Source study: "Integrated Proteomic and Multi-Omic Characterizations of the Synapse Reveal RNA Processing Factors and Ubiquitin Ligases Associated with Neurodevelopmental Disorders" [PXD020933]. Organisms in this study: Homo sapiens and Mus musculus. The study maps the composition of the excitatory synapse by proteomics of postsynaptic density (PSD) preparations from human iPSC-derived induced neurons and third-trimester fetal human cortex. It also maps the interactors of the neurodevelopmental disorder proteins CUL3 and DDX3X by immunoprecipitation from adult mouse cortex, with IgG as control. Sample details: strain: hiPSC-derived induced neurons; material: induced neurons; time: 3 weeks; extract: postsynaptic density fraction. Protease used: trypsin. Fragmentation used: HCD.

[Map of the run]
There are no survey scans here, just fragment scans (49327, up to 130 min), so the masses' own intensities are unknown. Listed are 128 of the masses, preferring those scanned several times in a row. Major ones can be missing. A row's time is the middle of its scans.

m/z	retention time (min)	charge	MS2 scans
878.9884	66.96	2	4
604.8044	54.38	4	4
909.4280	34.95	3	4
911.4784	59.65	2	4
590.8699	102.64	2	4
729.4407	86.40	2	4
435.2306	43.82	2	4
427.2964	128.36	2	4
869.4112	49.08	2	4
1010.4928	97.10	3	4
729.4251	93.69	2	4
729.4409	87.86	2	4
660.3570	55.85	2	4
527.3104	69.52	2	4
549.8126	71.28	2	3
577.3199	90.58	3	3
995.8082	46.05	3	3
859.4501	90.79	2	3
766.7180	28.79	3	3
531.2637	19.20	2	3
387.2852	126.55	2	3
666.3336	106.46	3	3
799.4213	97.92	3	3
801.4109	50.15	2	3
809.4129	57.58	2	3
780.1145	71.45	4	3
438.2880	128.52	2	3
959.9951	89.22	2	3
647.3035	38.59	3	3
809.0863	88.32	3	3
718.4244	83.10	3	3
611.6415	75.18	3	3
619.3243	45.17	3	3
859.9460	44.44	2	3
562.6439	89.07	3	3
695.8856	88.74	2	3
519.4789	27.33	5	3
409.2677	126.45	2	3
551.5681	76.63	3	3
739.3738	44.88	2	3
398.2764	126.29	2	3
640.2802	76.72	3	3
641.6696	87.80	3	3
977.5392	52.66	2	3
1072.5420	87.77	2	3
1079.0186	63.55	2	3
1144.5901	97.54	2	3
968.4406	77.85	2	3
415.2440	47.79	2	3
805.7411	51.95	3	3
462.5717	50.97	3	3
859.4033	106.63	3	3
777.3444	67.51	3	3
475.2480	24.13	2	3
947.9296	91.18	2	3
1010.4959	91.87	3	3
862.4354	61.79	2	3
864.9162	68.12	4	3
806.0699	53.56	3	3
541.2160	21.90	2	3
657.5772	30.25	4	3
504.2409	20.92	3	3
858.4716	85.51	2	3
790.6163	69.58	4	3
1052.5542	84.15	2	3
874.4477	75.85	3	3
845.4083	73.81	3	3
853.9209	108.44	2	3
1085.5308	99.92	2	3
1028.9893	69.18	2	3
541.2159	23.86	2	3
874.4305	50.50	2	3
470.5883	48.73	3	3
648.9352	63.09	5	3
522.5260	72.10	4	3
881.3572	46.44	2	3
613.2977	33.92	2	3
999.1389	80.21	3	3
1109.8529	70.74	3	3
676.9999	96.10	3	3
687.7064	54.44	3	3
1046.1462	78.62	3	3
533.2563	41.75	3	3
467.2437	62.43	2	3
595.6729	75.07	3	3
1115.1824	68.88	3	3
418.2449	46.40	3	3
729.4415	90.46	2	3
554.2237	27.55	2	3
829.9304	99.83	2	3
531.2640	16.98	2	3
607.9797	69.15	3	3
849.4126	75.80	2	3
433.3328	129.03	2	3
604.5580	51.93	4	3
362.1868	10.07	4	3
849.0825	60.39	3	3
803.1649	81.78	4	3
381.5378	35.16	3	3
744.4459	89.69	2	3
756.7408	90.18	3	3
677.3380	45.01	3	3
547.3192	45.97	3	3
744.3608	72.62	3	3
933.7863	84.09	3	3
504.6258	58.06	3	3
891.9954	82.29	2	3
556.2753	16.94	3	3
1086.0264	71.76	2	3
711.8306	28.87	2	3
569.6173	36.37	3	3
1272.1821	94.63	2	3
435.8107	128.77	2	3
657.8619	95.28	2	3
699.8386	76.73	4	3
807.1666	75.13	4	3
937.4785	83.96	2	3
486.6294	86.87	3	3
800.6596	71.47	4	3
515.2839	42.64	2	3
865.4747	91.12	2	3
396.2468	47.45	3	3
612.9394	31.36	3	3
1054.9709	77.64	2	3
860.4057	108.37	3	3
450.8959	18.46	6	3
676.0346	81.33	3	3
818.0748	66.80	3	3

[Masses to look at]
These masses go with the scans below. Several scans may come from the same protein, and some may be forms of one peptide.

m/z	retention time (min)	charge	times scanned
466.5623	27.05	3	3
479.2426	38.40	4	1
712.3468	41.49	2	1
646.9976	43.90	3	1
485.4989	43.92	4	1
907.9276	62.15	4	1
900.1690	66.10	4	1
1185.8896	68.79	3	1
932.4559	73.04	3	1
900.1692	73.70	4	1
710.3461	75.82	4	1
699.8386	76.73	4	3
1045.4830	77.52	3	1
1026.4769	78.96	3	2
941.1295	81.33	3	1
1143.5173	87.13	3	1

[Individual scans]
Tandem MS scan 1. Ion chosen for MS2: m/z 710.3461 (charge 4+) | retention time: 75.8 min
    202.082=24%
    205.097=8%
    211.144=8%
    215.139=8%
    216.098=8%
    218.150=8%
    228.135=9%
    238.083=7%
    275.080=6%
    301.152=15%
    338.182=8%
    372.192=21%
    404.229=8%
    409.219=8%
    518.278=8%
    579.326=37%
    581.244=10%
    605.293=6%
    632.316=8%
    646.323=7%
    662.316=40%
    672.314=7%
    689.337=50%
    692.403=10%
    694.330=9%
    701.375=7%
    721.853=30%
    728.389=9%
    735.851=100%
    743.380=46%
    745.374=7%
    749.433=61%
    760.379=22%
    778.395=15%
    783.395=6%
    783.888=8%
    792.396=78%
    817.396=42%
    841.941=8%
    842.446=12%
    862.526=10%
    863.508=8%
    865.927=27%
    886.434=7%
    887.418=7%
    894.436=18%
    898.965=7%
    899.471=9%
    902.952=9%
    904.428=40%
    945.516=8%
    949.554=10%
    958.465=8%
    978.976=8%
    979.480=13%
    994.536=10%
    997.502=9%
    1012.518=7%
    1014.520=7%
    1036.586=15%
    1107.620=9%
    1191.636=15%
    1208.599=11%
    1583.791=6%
Ions assigned: no ion series assigned
What it could be: not identified

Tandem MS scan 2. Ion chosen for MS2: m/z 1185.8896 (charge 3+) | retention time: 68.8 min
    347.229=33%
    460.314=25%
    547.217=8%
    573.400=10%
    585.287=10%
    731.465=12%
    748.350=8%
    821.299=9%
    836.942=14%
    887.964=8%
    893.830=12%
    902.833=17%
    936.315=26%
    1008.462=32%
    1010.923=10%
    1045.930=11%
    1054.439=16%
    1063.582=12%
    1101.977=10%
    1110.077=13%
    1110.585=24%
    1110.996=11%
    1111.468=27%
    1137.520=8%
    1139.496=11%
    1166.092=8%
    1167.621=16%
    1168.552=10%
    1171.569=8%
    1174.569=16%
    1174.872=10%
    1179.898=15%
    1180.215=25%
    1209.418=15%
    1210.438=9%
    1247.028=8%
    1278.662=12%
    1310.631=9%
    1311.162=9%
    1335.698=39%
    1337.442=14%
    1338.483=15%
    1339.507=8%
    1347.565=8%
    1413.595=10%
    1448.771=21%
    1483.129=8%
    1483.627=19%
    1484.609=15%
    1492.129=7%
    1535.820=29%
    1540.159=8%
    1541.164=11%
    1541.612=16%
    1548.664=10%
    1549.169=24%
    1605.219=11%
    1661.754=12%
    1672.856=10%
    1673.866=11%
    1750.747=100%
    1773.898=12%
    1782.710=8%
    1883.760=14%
Ions assigned:
y3: 347.229
y4: 460.314
b4: 547.217
y5: 573.400
y7: 731.465
b6: 821.299
y18 2+: 836.942
b7: 936.315
b16 2+: 1010.923
b17-NH3 2+: 1045.930
b17 2+: 1054.439
y11: 1063.582
b18-H2O 2+: 1101.977
y23 2+: 1110.077
y23 2+ isotope: 1110.585
b18 2+: 1110.996
b19 2+: 1139.496
precursor-H2O 3+: 1179.898
precursor-NH3 3+: 1180.215
b9: 1209.418
b22 2+: 1247.028
y14: 1278.662
y15: 1335.698
b25 2+: 1347.565
y16: 1448.771
b28-H2O 2+: 1483.129
b28-NH3 2+: 1483.627
b28 2+: 1492.129
y17: 1535.820
b29-NH3 2+: 1540.159
b12: 1541.612
b29 2+: 1548.664
b29 2+ isotope: 1549.169
b30 2+: 1605.219
b31 2+: 1661.754
y18: 1672.856
y18 isotope: 1673.866
y19: 1773.898
b14: 1782.710
b15: 1883.760
What it could be: {"KEC(+57.02)ENC(+57.02)DC(+57.02)LQGFQLTHSLGGGTGSGMGTLLISK": "99%"}

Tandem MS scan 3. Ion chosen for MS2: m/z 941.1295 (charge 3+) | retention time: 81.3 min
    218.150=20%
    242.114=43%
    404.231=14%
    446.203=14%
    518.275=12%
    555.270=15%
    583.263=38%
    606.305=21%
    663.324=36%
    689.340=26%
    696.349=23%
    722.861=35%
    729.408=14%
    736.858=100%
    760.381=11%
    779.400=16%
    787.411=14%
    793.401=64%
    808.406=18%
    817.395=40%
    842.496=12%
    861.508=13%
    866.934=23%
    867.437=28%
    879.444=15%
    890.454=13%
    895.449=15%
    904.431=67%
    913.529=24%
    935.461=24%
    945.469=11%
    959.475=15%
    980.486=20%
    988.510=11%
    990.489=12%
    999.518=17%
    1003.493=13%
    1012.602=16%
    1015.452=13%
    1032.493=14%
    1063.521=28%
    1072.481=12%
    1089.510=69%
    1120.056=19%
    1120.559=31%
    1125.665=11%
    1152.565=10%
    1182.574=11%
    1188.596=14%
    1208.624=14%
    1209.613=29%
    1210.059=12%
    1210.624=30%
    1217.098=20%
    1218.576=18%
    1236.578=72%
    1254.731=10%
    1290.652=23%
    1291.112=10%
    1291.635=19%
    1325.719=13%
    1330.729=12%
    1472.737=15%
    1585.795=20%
Ions assigned:
y2: 218.150
b3: 242.114
y3: 404.231
b5: 446.203
y4: 518.275
a6: 555.270
b6: 583.263
b11 2+: 606.305
b12 2+: 663.324
y6: 689.340
b7: 696.349
b13 2+: 736.858
y7: 760.381
b14 2+: 793.401
y8: 817.395
b15 2+: 866.934
b15 2+ isotope: 867.437
b16 2+: 895.449
y9: 904.431
precursor-NH3 3+: 935.461
b17 2+: 959.475
b9: 999.518
y10-NH3: 1015.452
y10: 1032.493
y19 2+: 1063.521
y11-NH3: 1072.481
y11: 1089.510
y20 2+: 1120.056
y20 2+ isotope: 1120.559
b22 2+: 1152.565
y21 2+: 1188.596
y22 2+: 1217.098
y12-H2O: 1218.576
y12: 1236.578
b14: 1585.795
What it could be: {"(+26.02)-SGAFGHLFRPDNFIFGQSGAGNNWAK": "85%", "another sequence or form": "15%"}

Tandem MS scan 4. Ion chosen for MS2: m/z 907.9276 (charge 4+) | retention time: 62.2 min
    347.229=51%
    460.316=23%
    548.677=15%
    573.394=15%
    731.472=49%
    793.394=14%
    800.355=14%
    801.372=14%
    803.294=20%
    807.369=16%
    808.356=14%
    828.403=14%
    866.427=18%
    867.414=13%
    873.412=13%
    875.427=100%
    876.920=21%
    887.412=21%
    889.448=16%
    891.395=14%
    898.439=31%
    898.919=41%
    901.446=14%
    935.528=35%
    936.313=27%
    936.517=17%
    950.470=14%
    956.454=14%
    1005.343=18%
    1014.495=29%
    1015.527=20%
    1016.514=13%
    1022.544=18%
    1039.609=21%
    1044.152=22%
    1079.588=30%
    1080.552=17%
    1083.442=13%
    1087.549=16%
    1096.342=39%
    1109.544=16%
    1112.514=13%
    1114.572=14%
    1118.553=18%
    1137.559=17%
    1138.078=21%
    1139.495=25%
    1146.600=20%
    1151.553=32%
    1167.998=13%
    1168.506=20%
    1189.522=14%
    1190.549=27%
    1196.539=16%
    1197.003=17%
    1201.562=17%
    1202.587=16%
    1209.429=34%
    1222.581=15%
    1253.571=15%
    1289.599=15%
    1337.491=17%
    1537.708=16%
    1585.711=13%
Ions assigned:
y3: 347.229
y4: 460.316
b8 2+: 548.677
y5: 573.394
y7: 731.472
b6-H2O: 803.294
y26 3+: 898.439
y9: 935.528
b7: 936.313
y10: 1022.544
y11: 1079.588
b8: 1096.342
y22-NH3 2+: 1109.544
y23-H2O 2+: 1137.559
y23-NH3 2+: 1138.078
b18 2+: 1139.495
y23 2+: 1146.600
b19 2+: 1167.998
b19 2+ isotope: 1168.506
b9: 1209.429
b10: 1337.491
What it could be: {"KEC(+57.02)ENC(+57.02)DC(+57.02)LQGFQLTH(+57.02)SLGGGTGSGM(+15.99)GTLLISK": "35%", "another sequence or form": "65%"}

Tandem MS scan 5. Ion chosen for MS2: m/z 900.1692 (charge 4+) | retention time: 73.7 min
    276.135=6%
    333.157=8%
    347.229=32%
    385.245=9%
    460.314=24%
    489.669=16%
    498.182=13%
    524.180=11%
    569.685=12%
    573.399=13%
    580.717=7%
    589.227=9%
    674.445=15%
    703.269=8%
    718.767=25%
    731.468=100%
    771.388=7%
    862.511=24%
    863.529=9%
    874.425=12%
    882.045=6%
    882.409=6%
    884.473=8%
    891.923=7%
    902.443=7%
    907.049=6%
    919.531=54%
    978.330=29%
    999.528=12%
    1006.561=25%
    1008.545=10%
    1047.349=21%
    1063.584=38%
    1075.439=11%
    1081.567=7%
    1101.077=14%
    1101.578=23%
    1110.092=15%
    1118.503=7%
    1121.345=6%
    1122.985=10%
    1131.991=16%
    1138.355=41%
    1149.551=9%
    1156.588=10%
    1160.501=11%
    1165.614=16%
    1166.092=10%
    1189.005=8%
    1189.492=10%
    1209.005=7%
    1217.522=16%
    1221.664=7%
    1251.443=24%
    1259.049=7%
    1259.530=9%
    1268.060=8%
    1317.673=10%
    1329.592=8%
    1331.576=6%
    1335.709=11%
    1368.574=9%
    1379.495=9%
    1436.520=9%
Relative to scan 2, this peptide measures about 42.00 Da heavier. Recurring here: that scan's y3, y4, y5, y7, y11, y15 and y23 2+. Moved by the same mass, divided by the ion's charge: that scan's b4 to 589.227, b7 to 978.330, b9 to 1251.443, b17 2+ to 1075.439, b18 2+ to 1131.991.
Ions assigned:
internal FQ: 276.135
internal QGF: 333.157
y3: 347.229
internal GTLL: 385.245
y4: 460.314
b7 2+: 489.669
b8 2+: 569.685
y5: 573.399
b4: 589.227
y6: 674.445
b5: 703.269
b11 2+: 718.767
y7: 731.468
y8: 862.511
y9: 919.531
b7: 978.330
y21-NH3 2+: 999.528
y10: 1006.561
y11: 1063.584
b17 2+: 1075.439
y22 2+: 1081.567
y23-H2O 2+: 1101.077
y23-NH3 2+: 1101.578
y23 2+: 1110.092
b8-NH3: 1121.345
b18-H2O 2+: 1122.985
b18 2+: 1131.991
b8: 1138.355
b19 2+: 1160.501
y24-NH3 2+: 1165.614
b20 2+: 1189.005
b21-NH3 2+: 1209.005
b21 2+: 1217.522
y13: 1221.664
b9: 1251.443
b22-H2O 2+: 1259.049
b22-NH3 2+: 1259.530
b22 2+: 1268.060
y15-H2O: 1317.673
b24-NH3 2+: 1331.576
y15: 1335.709
b25 2+: 1368.574
b10: 1379.495
b11: 1436.520
What it could be: {"(+42.01)-KEC(+57.02)ENC(+57.02)DC(+57.02)LQGFQLTHSLGGGTGSGMGTLLISK": "70%", "another sequence or form": "30%"}

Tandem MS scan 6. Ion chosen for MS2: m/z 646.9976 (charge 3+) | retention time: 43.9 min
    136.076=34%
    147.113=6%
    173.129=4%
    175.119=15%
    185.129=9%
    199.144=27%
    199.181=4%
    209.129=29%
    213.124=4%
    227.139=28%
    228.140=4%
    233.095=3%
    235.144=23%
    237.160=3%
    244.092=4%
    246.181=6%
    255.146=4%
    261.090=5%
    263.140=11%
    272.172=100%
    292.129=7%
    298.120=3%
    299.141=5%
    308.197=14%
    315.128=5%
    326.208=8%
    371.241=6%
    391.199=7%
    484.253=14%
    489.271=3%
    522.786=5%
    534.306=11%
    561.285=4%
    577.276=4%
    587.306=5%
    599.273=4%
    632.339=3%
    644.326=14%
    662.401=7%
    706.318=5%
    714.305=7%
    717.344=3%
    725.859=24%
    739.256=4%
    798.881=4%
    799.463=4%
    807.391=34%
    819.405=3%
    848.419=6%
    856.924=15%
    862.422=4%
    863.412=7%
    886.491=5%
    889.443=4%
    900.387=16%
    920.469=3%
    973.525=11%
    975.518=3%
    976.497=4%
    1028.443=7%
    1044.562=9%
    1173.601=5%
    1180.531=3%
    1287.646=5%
Ions assigned:
imm Y: 136.076
y1: 175.119
a2: 199.144
b2-H2O: 209.129
b2: 227.139
internal VY-CO: 235.144
internal NE: 244.092
y2-NH3: 255.146
internal VY: 263.140
y2: 272.172
b3-H2O: 308.197
internal NEA: 315.128
b3: 326.208
y3: 371.241
b4: 489.271
y9 2+: 522.786
y4: 534.306
y10 2+: 587.306
y11 2+: 644.326
y5: 662.401
y12-NH3 2+: 717.344
y12 2+: 725.859
y13-NH3 2+: 798.881
y6: 799.463
y13 2+: 807.391
y14-NH3 2+: 848.419
y14 2+: 856.924
y7: 886.491
y8: 973.525
y9: 1044.562
y10: 1173.601
y11: 1287.646
What it could be: {"(+26.02)-ISVYYNEASSHKYVPR": "85%", "another sequence or form": "15%"}

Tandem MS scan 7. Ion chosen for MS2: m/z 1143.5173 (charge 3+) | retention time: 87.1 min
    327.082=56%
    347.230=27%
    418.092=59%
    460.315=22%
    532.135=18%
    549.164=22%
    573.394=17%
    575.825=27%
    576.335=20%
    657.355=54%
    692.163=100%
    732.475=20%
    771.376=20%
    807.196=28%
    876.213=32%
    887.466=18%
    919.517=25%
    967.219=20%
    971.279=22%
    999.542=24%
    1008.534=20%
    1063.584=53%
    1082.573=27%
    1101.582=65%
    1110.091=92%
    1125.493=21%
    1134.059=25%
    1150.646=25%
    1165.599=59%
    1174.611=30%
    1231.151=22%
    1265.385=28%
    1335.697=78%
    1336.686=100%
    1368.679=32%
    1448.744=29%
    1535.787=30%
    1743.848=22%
Compared with scan 2, the neutral mass is about 127.12 Da lighter. Recurring here: that scan's y3, y4, y5, y11, y15, y17 and y23 2+.
Ions assigned:
y3: 347.230
y4: 460.315
y5: 573.394
y19 2+: 887.466
y9: 919.517
y11: 1063.584
y23-NH3 2+: 1101.582
y23 2+: 1110.091
y24-H2O 2+: 1165.599
y24 2+: 1174.611
y25 2+: 1231.151
y15: 1335.697
y27 2+: 1368.679
y17: 1535.787
What it could be: {"EC(+57.02)ENC(+57.02)DC(+57.02)LQ(+0.98)GFQLTHSLGGGTGSGMGTLLISK": "65%", "EC(+57.02)ENC(+57.02)DC(+57.02)LQGFQ(+0.98)LTHSLGGGTGSGMGTLLISK": "20%", "another sequence or form": "15%"}

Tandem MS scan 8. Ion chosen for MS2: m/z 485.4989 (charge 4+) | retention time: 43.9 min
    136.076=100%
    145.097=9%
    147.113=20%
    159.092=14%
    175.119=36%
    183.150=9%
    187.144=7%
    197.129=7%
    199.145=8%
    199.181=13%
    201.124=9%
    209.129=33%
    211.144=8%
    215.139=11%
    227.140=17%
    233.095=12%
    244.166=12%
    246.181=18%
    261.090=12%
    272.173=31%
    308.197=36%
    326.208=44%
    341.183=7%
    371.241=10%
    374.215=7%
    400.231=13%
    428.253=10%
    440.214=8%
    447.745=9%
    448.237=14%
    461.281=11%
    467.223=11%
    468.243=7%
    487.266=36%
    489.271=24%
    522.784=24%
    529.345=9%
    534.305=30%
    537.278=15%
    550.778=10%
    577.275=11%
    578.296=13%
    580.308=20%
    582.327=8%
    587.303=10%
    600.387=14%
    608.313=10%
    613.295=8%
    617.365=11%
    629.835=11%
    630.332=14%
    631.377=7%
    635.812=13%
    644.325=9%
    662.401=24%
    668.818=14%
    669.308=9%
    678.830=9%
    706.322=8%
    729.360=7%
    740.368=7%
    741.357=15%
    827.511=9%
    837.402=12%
The same neutral mass as scan 6, at another charge and at about the same time. Shared peaks include that scan's y1, y2, y3, y4, y5, y9 2+, y10 2+ and y11 2+.
Ions assigned:
imm Y: 136.076
y1: 175.119
internal VP: 197.129
a2: 199.145
b2-H2O: 209.129
b2: 227.140
y2: 272.173
b3-H2O: 308.197
b3: 326.208
y3: 371.241
y6 2+: 400.231
y8 2+: 487.266
b4: 489.271
y9 2+: 522.784
y4: 534.305
y10-H2O 2+: 578.296
y10 2+: 587.303
y11-NH3 2+: 635.812
y11 2+: 644.325
y5: 662.401
What it could be: {"(+26.02)-ISVYYNEASSHKYVPR": "90%"}

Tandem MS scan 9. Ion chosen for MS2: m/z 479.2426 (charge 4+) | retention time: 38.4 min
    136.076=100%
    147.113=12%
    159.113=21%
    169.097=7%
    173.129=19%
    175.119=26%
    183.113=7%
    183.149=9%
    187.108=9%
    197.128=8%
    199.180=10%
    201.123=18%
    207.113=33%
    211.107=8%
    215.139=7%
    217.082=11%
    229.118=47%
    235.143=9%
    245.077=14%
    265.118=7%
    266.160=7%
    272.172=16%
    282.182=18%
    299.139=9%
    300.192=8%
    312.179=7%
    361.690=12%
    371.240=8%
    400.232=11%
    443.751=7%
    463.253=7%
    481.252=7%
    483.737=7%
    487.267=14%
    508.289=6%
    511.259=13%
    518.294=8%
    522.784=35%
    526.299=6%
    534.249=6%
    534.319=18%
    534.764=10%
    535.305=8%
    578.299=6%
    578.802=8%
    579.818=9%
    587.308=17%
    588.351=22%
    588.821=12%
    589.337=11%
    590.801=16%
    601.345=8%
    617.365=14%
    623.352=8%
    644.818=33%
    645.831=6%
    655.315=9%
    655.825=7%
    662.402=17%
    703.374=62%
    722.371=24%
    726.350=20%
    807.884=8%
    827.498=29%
Against scan 8, the neutral mass is about 25.03 Da lighter. The peaks in common include that scan's y1, y2, y3, y5, y6 2+, y8 2+, y9 2+ and y10 2+.
Ions assigned:
imm Y: 136.076
internal SV-CO: 159.113
internal SV-H2O: 169.097
a2: 173.129
y1: 175.119
b2-H2O: 183.113
internal SV: 187.108
internal VP: 197.128
b2: 201.123
internal N(+0.98)E-CO: 217.082
internal N(+0.98)E: 245.077
internal HK: 266.160
y2: 272.172
b3-H2O: 282.182
b3: 300.192
y3: 371.240
y6 2+: 400.232
y7 2+: 443.751
b4: 463.253
y8 2+: 487.267
y9 2+: 522.784
y10-H2O 2+: 578.299
y10-H2O 2+ isotope: 578.802
y10 2+: 587.308
y11 2+: 644.818
y5: 662.402
y12 2+: 726.350
y13 2+: 807.884
What it could be: {"ISVYYN(+0.98)EASSHKYVPR": "99%"}

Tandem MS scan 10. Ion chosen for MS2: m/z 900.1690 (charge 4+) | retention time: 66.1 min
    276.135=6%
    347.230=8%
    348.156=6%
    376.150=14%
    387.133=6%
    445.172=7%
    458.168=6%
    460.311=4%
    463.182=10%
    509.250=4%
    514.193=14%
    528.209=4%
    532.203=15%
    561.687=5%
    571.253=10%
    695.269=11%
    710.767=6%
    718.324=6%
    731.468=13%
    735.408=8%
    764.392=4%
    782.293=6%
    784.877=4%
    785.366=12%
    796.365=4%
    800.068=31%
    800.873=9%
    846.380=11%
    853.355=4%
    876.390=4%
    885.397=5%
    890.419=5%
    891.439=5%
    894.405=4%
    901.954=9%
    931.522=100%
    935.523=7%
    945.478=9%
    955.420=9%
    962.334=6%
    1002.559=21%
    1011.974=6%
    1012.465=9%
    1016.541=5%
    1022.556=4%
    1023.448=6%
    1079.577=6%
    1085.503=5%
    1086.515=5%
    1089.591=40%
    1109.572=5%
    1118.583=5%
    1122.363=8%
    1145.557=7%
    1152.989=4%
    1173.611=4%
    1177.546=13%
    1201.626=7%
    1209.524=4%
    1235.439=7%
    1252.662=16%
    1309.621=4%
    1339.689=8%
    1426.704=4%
Ions assigned:
y3: 347.230
y4: 460.311
b8 2+: 561.687
b11 2+: 710.767
y7: 731.468
y9: 935.523
b7: 962.334
y10: 1022.556
y11: 1079.577
y23-NH3 2+: 1109.572
b8: 1122.363
b21 2+: 1209.524
b9: 1235.439
What it could be: {"(+26.02)-KEC(+57.02)ENC(+57.02)DC(+57.02)LQGFQLTHSLGGGTGSGM(+15.99)GTLLISK": "35%", "another sequence or form": "65%"}

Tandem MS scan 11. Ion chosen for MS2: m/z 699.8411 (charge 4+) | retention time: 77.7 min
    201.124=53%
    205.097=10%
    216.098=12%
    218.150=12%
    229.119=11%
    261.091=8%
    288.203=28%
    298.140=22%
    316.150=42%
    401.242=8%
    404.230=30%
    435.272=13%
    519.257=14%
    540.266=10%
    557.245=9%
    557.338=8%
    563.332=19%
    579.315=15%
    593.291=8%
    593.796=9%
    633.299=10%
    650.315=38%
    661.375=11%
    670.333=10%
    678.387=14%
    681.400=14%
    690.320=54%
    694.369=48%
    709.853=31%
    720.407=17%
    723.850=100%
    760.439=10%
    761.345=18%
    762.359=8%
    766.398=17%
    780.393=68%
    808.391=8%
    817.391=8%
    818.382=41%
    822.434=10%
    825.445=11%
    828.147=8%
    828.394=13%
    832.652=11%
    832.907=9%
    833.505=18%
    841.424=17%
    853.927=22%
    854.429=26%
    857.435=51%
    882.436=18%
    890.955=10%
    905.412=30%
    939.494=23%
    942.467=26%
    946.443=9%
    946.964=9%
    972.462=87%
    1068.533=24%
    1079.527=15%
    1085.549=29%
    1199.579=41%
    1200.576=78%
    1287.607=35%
Ions assigned:
y2-NH3: 201.124
b3: 216.098
y2: 218.150
y3: 404.230
y4: 519.257
b6: 557.245
b11 2+: 593.291
b11 2+ isotope: 593.796
y5: 633.299
b12 2+: 650.315
b7: 670.333
y6: 690.320
b13 2+: 723.850
b14 2+: 780.393
y8: 818.382
b15 2+: 853.927
b15 2+ isotope: 854.429
b16 2+: 882.436
y9: 905.412
What it could be: {"SGAFGHLFRPDNFIFGQSGAGNN(+0.98)WAK": "95%"}

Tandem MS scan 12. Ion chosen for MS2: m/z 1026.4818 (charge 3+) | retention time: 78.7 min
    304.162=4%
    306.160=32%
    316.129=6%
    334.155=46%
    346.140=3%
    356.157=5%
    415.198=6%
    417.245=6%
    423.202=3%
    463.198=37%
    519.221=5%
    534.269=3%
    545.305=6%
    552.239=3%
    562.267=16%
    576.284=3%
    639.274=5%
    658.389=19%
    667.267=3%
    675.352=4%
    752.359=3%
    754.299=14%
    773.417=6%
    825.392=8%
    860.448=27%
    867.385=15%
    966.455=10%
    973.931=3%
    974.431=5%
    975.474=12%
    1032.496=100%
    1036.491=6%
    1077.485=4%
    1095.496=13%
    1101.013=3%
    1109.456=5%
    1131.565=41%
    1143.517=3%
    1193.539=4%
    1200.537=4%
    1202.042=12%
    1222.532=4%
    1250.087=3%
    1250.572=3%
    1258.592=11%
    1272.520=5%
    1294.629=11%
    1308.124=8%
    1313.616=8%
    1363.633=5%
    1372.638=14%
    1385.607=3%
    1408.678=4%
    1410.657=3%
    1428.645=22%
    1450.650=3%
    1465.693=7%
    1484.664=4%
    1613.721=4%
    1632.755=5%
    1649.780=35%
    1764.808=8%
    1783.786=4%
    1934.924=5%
Ions assigned:
y2: 304.162
a2: 306.160
internal WE: 316.129
b2: 334.155
internal PSGN: 356.157
internal WEV: 415.198
y3: 417.245
internal HGID: 423.202
b3: 463.198
internal PSGNY: 519.221
a4: 534.269
y4: 545.305
b4: 562.267
y5: 658.389
b5: 675.352
y6: 773.417
y15 2+: 825.392
y7: 860.448
b17 2+: 973.931
b17 2+ isotope: 974.431
y8: 975.474
y9: 1032.496
y19 2+: 1036.491
y20 2+: 1101.013
y10: 1131.565
b9: 1143.517
b10: 1200.537
y22 2+: 1202.042
y23 2+: 1258.592
y11: 1294.629
y24 2+: 1308.124
b11: 1313.616
y25-H2O 2+: 1363.633
y25 2+: 1372.638
y12: 1408.678
b12: 1428.645
y13: 1465.693
y15-NH3: 1632.755
y15: 1649.780
y16: 1764.808
b16: 1783.786
y18: 1934.924
What it could be: {"FWEVISDEHGIDPSGNYVGDSDLQLER": "99%"}

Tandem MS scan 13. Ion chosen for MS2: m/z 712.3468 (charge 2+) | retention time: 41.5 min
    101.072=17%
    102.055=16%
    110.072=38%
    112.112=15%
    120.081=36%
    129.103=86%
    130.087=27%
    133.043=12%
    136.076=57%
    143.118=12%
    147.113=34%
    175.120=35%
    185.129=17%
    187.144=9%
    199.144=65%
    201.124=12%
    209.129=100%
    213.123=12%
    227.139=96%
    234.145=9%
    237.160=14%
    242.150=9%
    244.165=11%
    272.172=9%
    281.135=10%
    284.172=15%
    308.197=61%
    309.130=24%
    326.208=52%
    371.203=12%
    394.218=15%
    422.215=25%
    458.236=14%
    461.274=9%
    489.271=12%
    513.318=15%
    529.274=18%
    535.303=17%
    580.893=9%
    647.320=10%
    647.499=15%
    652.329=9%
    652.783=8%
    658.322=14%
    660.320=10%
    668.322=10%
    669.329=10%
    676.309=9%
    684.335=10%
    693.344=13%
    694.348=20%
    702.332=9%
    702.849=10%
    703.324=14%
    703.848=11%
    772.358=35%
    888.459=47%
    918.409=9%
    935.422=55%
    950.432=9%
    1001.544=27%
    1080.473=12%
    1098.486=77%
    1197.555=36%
Compared with scan 8, this peptide measures about 515.29 Da lighter. Shared peaks include scan 8's b2, b3 and b4. Shifted by that mass: that scan's y5 to 147.113 (y1 here).
Ions assigned:
imm E: 102.055
imm H: 110.072
a1: 112.112
y1-H2O: 129.103
y1-NH3: 130.087
imm Y: 136.076
y1: 147.113
a2: 199.144
b2-H2O: 209.129
b2: 227.139
y2: 284.172
b3-H2O: 308.197
b3: 326.208
y3: 371.203
y4: 458.236
a4: 461.274
b4: 489.271
y5: 529.274
b5: 652.329
y6: 658.322
y7: 772.358
y8: 935.422
y9-H2O: 1080.473
y9: 1098.486
y10: 1197.555
What it could be: {"(+26.02)-ISVYYNEASSHK": "90%"}

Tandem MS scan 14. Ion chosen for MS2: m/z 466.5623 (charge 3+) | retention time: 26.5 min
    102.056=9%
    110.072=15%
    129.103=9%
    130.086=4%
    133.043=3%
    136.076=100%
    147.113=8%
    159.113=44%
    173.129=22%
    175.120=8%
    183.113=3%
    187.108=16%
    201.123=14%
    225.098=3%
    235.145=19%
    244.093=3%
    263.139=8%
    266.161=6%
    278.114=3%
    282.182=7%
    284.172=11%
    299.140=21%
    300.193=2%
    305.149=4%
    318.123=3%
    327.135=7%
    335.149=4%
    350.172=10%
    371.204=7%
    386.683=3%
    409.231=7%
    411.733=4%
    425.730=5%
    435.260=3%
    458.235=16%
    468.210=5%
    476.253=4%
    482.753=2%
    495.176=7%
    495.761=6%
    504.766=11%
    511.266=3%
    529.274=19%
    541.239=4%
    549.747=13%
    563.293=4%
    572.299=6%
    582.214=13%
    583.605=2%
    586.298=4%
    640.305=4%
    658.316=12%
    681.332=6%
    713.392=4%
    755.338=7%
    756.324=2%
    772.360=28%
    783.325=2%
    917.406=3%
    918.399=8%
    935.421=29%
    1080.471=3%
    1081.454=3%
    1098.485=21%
Compared with scan 13, this peptide measures about 26.01 Da lighter. The peaks in common include scan 13's y2, y3, y4, y5, y6, y7, y8 and y9. Shifted by that mass: that scan's b2 to 201.123, b3 to 300.193.
Ions assigned:
imm E: 102.056
imm H: 110.072
y1-H2O: 129.103
y1-NH3: 130.086
imm Y: 136.076
y1: 147.113
internal SV-CO: 159.113
a2: 173.129
b2-H2O: 183.113
internal SV: 187.108
b2: 201.123
internal SH: 225.098
internal VY-CO: 235.145
internal NE: 244.093
internal VY: 263.139
y2-H2O: 266.161
internal YN: 278.114
b3-H2O: 282.182
y2: 284.172
internal YY-CO: 299.140
b3: 300.193
internal YY: 327.135
internal SVY: 350.172
y3: 371.204
y7 2+: 386.683
y4: 458.235
y8 2+: 468.210
y5-H2O: 511.266
y5: 529.274
y9-NH3 2+: 541.239
y9 2+: 549.747
y6-H2O: 640.305
y6: 658.316
y7-NH3: 755.338
y7: 772.360
y8-H2O: 917.406
y8-NH3: 918.399
y8: 935.421
y9-H2O: 1080.471
y9-NH3: 1081.454
y9: 1098.485
What it could be: {"ISVYYNEASSHK": "99%"}

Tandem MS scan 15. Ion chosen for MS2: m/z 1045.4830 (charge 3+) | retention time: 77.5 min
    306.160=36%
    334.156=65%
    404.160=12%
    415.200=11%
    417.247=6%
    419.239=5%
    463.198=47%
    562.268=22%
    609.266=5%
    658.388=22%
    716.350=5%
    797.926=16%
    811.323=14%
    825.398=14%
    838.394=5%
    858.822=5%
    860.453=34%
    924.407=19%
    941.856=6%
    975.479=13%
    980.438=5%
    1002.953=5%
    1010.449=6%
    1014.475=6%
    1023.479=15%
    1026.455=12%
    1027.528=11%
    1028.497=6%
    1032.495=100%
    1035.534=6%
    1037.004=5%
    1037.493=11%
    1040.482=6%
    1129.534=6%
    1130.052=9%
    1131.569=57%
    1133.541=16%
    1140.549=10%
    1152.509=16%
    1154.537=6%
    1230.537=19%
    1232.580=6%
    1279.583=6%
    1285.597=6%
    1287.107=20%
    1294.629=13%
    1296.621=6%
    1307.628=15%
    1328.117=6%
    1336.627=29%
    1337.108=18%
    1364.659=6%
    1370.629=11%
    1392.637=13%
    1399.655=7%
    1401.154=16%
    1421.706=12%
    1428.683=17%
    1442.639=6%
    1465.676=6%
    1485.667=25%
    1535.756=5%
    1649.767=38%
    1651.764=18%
Relative to scan 12, this peptide measures about 57.00 Da heavier. The peaks in common include that scan's y7, y8, y9, y10, y11, y13, y15 and y15 2+. Shifted by that mass, divided by the ion's charge: scan 12's b11 to 1370.629, b12 to 1485.667, y20 2+ to 1129.534, y22 2+ to 1230.537, y23 2+ to 1287.107.
Ions assigned:
a2: 306.160
b2: 334.156
internal WEV: 415.200
y3: 417.247
b3: 463.198
b4: 562.268
y5: 658.388
y15 2+: 825.398
y7: 860.453
y8: 975.479
y9-H2O: 1014.475
y9: 1032.495
y20 2+: 1129.534
y10: 1131.569
y22 2+: 1230.537
y23 2+: 1287.107
y11: 1294.629
y24-NH3 2+: 1328.117
y24 2+: 1336.627
b11: 1370.629
y25-NH3 2+: 1392.637
y25 2+: 1401.154
y13: 1465.676
b12: 1485.667
y15: 1649.767
b14-H2O: 1651.764
What it could be: {"FWEVISDEH(+57.02)GIDPSGNYVGDSDLQLER": "70%", "another sequence or form": "30%"}

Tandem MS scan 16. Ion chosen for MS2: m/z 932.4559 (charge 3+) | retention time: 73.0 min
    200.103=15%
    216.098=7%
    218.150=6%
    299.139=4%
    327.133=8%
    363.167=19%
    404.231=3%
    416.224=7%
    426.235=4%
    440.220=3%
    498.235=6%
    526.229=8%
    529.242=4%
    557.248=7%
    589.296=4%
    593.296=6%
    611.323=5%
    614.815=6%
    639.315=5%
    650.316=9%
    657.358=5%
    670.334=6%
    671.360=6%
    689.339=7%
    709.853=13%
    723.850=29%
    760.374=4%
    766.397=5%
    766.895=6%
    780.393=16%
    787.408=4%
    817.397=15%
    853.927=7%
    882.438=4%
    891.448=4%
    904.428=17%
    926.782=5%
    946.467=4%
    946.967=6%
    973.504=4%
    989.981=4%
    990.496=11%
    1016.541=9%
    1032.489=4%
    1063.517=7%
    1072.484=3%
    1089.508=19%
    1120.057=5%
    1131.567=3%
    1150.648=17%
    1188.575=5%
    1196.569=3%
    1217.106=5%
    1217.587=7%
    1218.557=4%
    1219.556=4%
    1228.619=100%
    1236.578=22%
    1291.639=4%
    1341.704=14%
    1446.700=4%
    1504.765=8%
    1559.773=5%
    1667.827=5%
Against scan 11, the neutral mass is about 0.99 Da lighter. The peaks in common include scan 11's b11 2+, b12 2+, b13 2+, b14 2+, b15 2+, b16 2+, y2 and y3. Shifted by that mass: scan 11's y6 to 689.339, y9 to 904.428.
Ions assigned:
b3: 216.098
y2: 218.150
internal PDN: 327.133
b4: 363.167
y3: 404.231
b6: 557.248
b11 2+: 593.296
b12 2+: 650.316
b7: 670.334
y6: 689.339
b13 2+: 723.850
y7: 760.374
b14 2+: 780.393
b8: 817.397
b15 2+: 853.927
b16 2+: 882.438
y9: 904.428
precursor-NH3 3+: 926.782
b17 2+: 946.467
b17 2+ isotope: 946.967
b9: 973.504
b18 2+: 989.981
y10: 1032.489
y19 2+: 1063.517
y11-NH3: 1072.484
y11: 1089.508
y20 2+: 1120.057
b23 2+: 1196.569
y22 2+: 1217.106
y12-H2O: 1218.557
y12-NH3: 1219.556
y12: 1236.578
b13: 1446.700
b14: 1559.773
What it could be: {"SGAFGHLFRPDNFIFGQSGAGNNWAK": "99%"}

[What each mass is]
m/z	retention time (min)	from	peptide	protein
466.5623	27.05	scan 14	ISVYYNEASSHK	TUBB3
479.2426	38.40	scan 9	ISVYYN(+0.98)EASSHKYVPR	TUBB3
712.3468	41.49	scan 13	(+26.02)-ISVYYNEASSHK	TUBB3
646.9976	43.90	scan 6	(+26.02)-ISVYYNEASSHKYVPR	TUBB3
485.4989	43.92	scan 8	(+26.02)-ISVYYNEASSHKYVPR	TUBB3
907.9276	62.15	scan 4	KEC(+57.02)ENC(+57.02)DC(+57.02)LQGFQLTH(+57.02)SLGGGTGSGM(+15.99)GTLLISK (only a guess)	TUBB3, if the peptide is right
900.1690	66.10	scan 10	(+26.02)-KEC(+57.02)ENC(+57.02)DC(+57.02)LQGFQLTHSLGGGTGSGM(+15.99)GTLLISK (only a guess)	TUBB3, if the peptide is right
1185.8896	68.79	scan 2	KEC(+57.02)ENC(+57.02)DC(+57.02)LQGFQLTHSLGGGTGSGMGTLLISK	TUBB3
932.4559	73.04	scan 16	SGAFGHLFRPDNFIFGQSGAGNNWAK	TUBB3
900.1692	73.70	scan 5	(+42.01)-KEC(+57.02)ENC(+57.02)DC(+57.02)LQGFQLTHSLGGGTGSGMGTLLISK (uncertain)	TUBB3, if the peptide is right
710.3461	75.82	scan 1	no label	-
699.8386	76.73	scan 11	SGAFGHLFRPDNFIFGQSGAGNN(+0.98)WAK	TUBB3
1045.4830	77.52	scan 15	FWEVISDEH(+57.02)GIDPSGNYVGDSDLQLER (uncertain)	TUBB3, if the peptide is right
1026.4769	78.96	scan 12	FWEVISDEHGIDPSGNYVGDSDLQLER	TUBB3
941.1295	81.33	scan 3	(+26.02)-SGAFGHLFRPDNFIFGQSGAGNNWAK	TUBB3
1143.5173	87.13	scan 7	EC(+57.02)ENC(+57.02)DC(+57.02)LQ(+0.98)GFQLTHSLGGGTGSGMGTLLISK (site uncertain)	TUBB3

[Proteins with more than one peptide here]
- Scans 2, 3, 6, 7, 8, 9, 11, 12, 13, 14 and 16: 6 peptides of Tubulin beta-3 chain (TUBB3, Q13509). These scans cover residues 20-62, 78-103 and 122-154 of its 450 residues. Scans 4, 5, 10 and 15 may belong here too.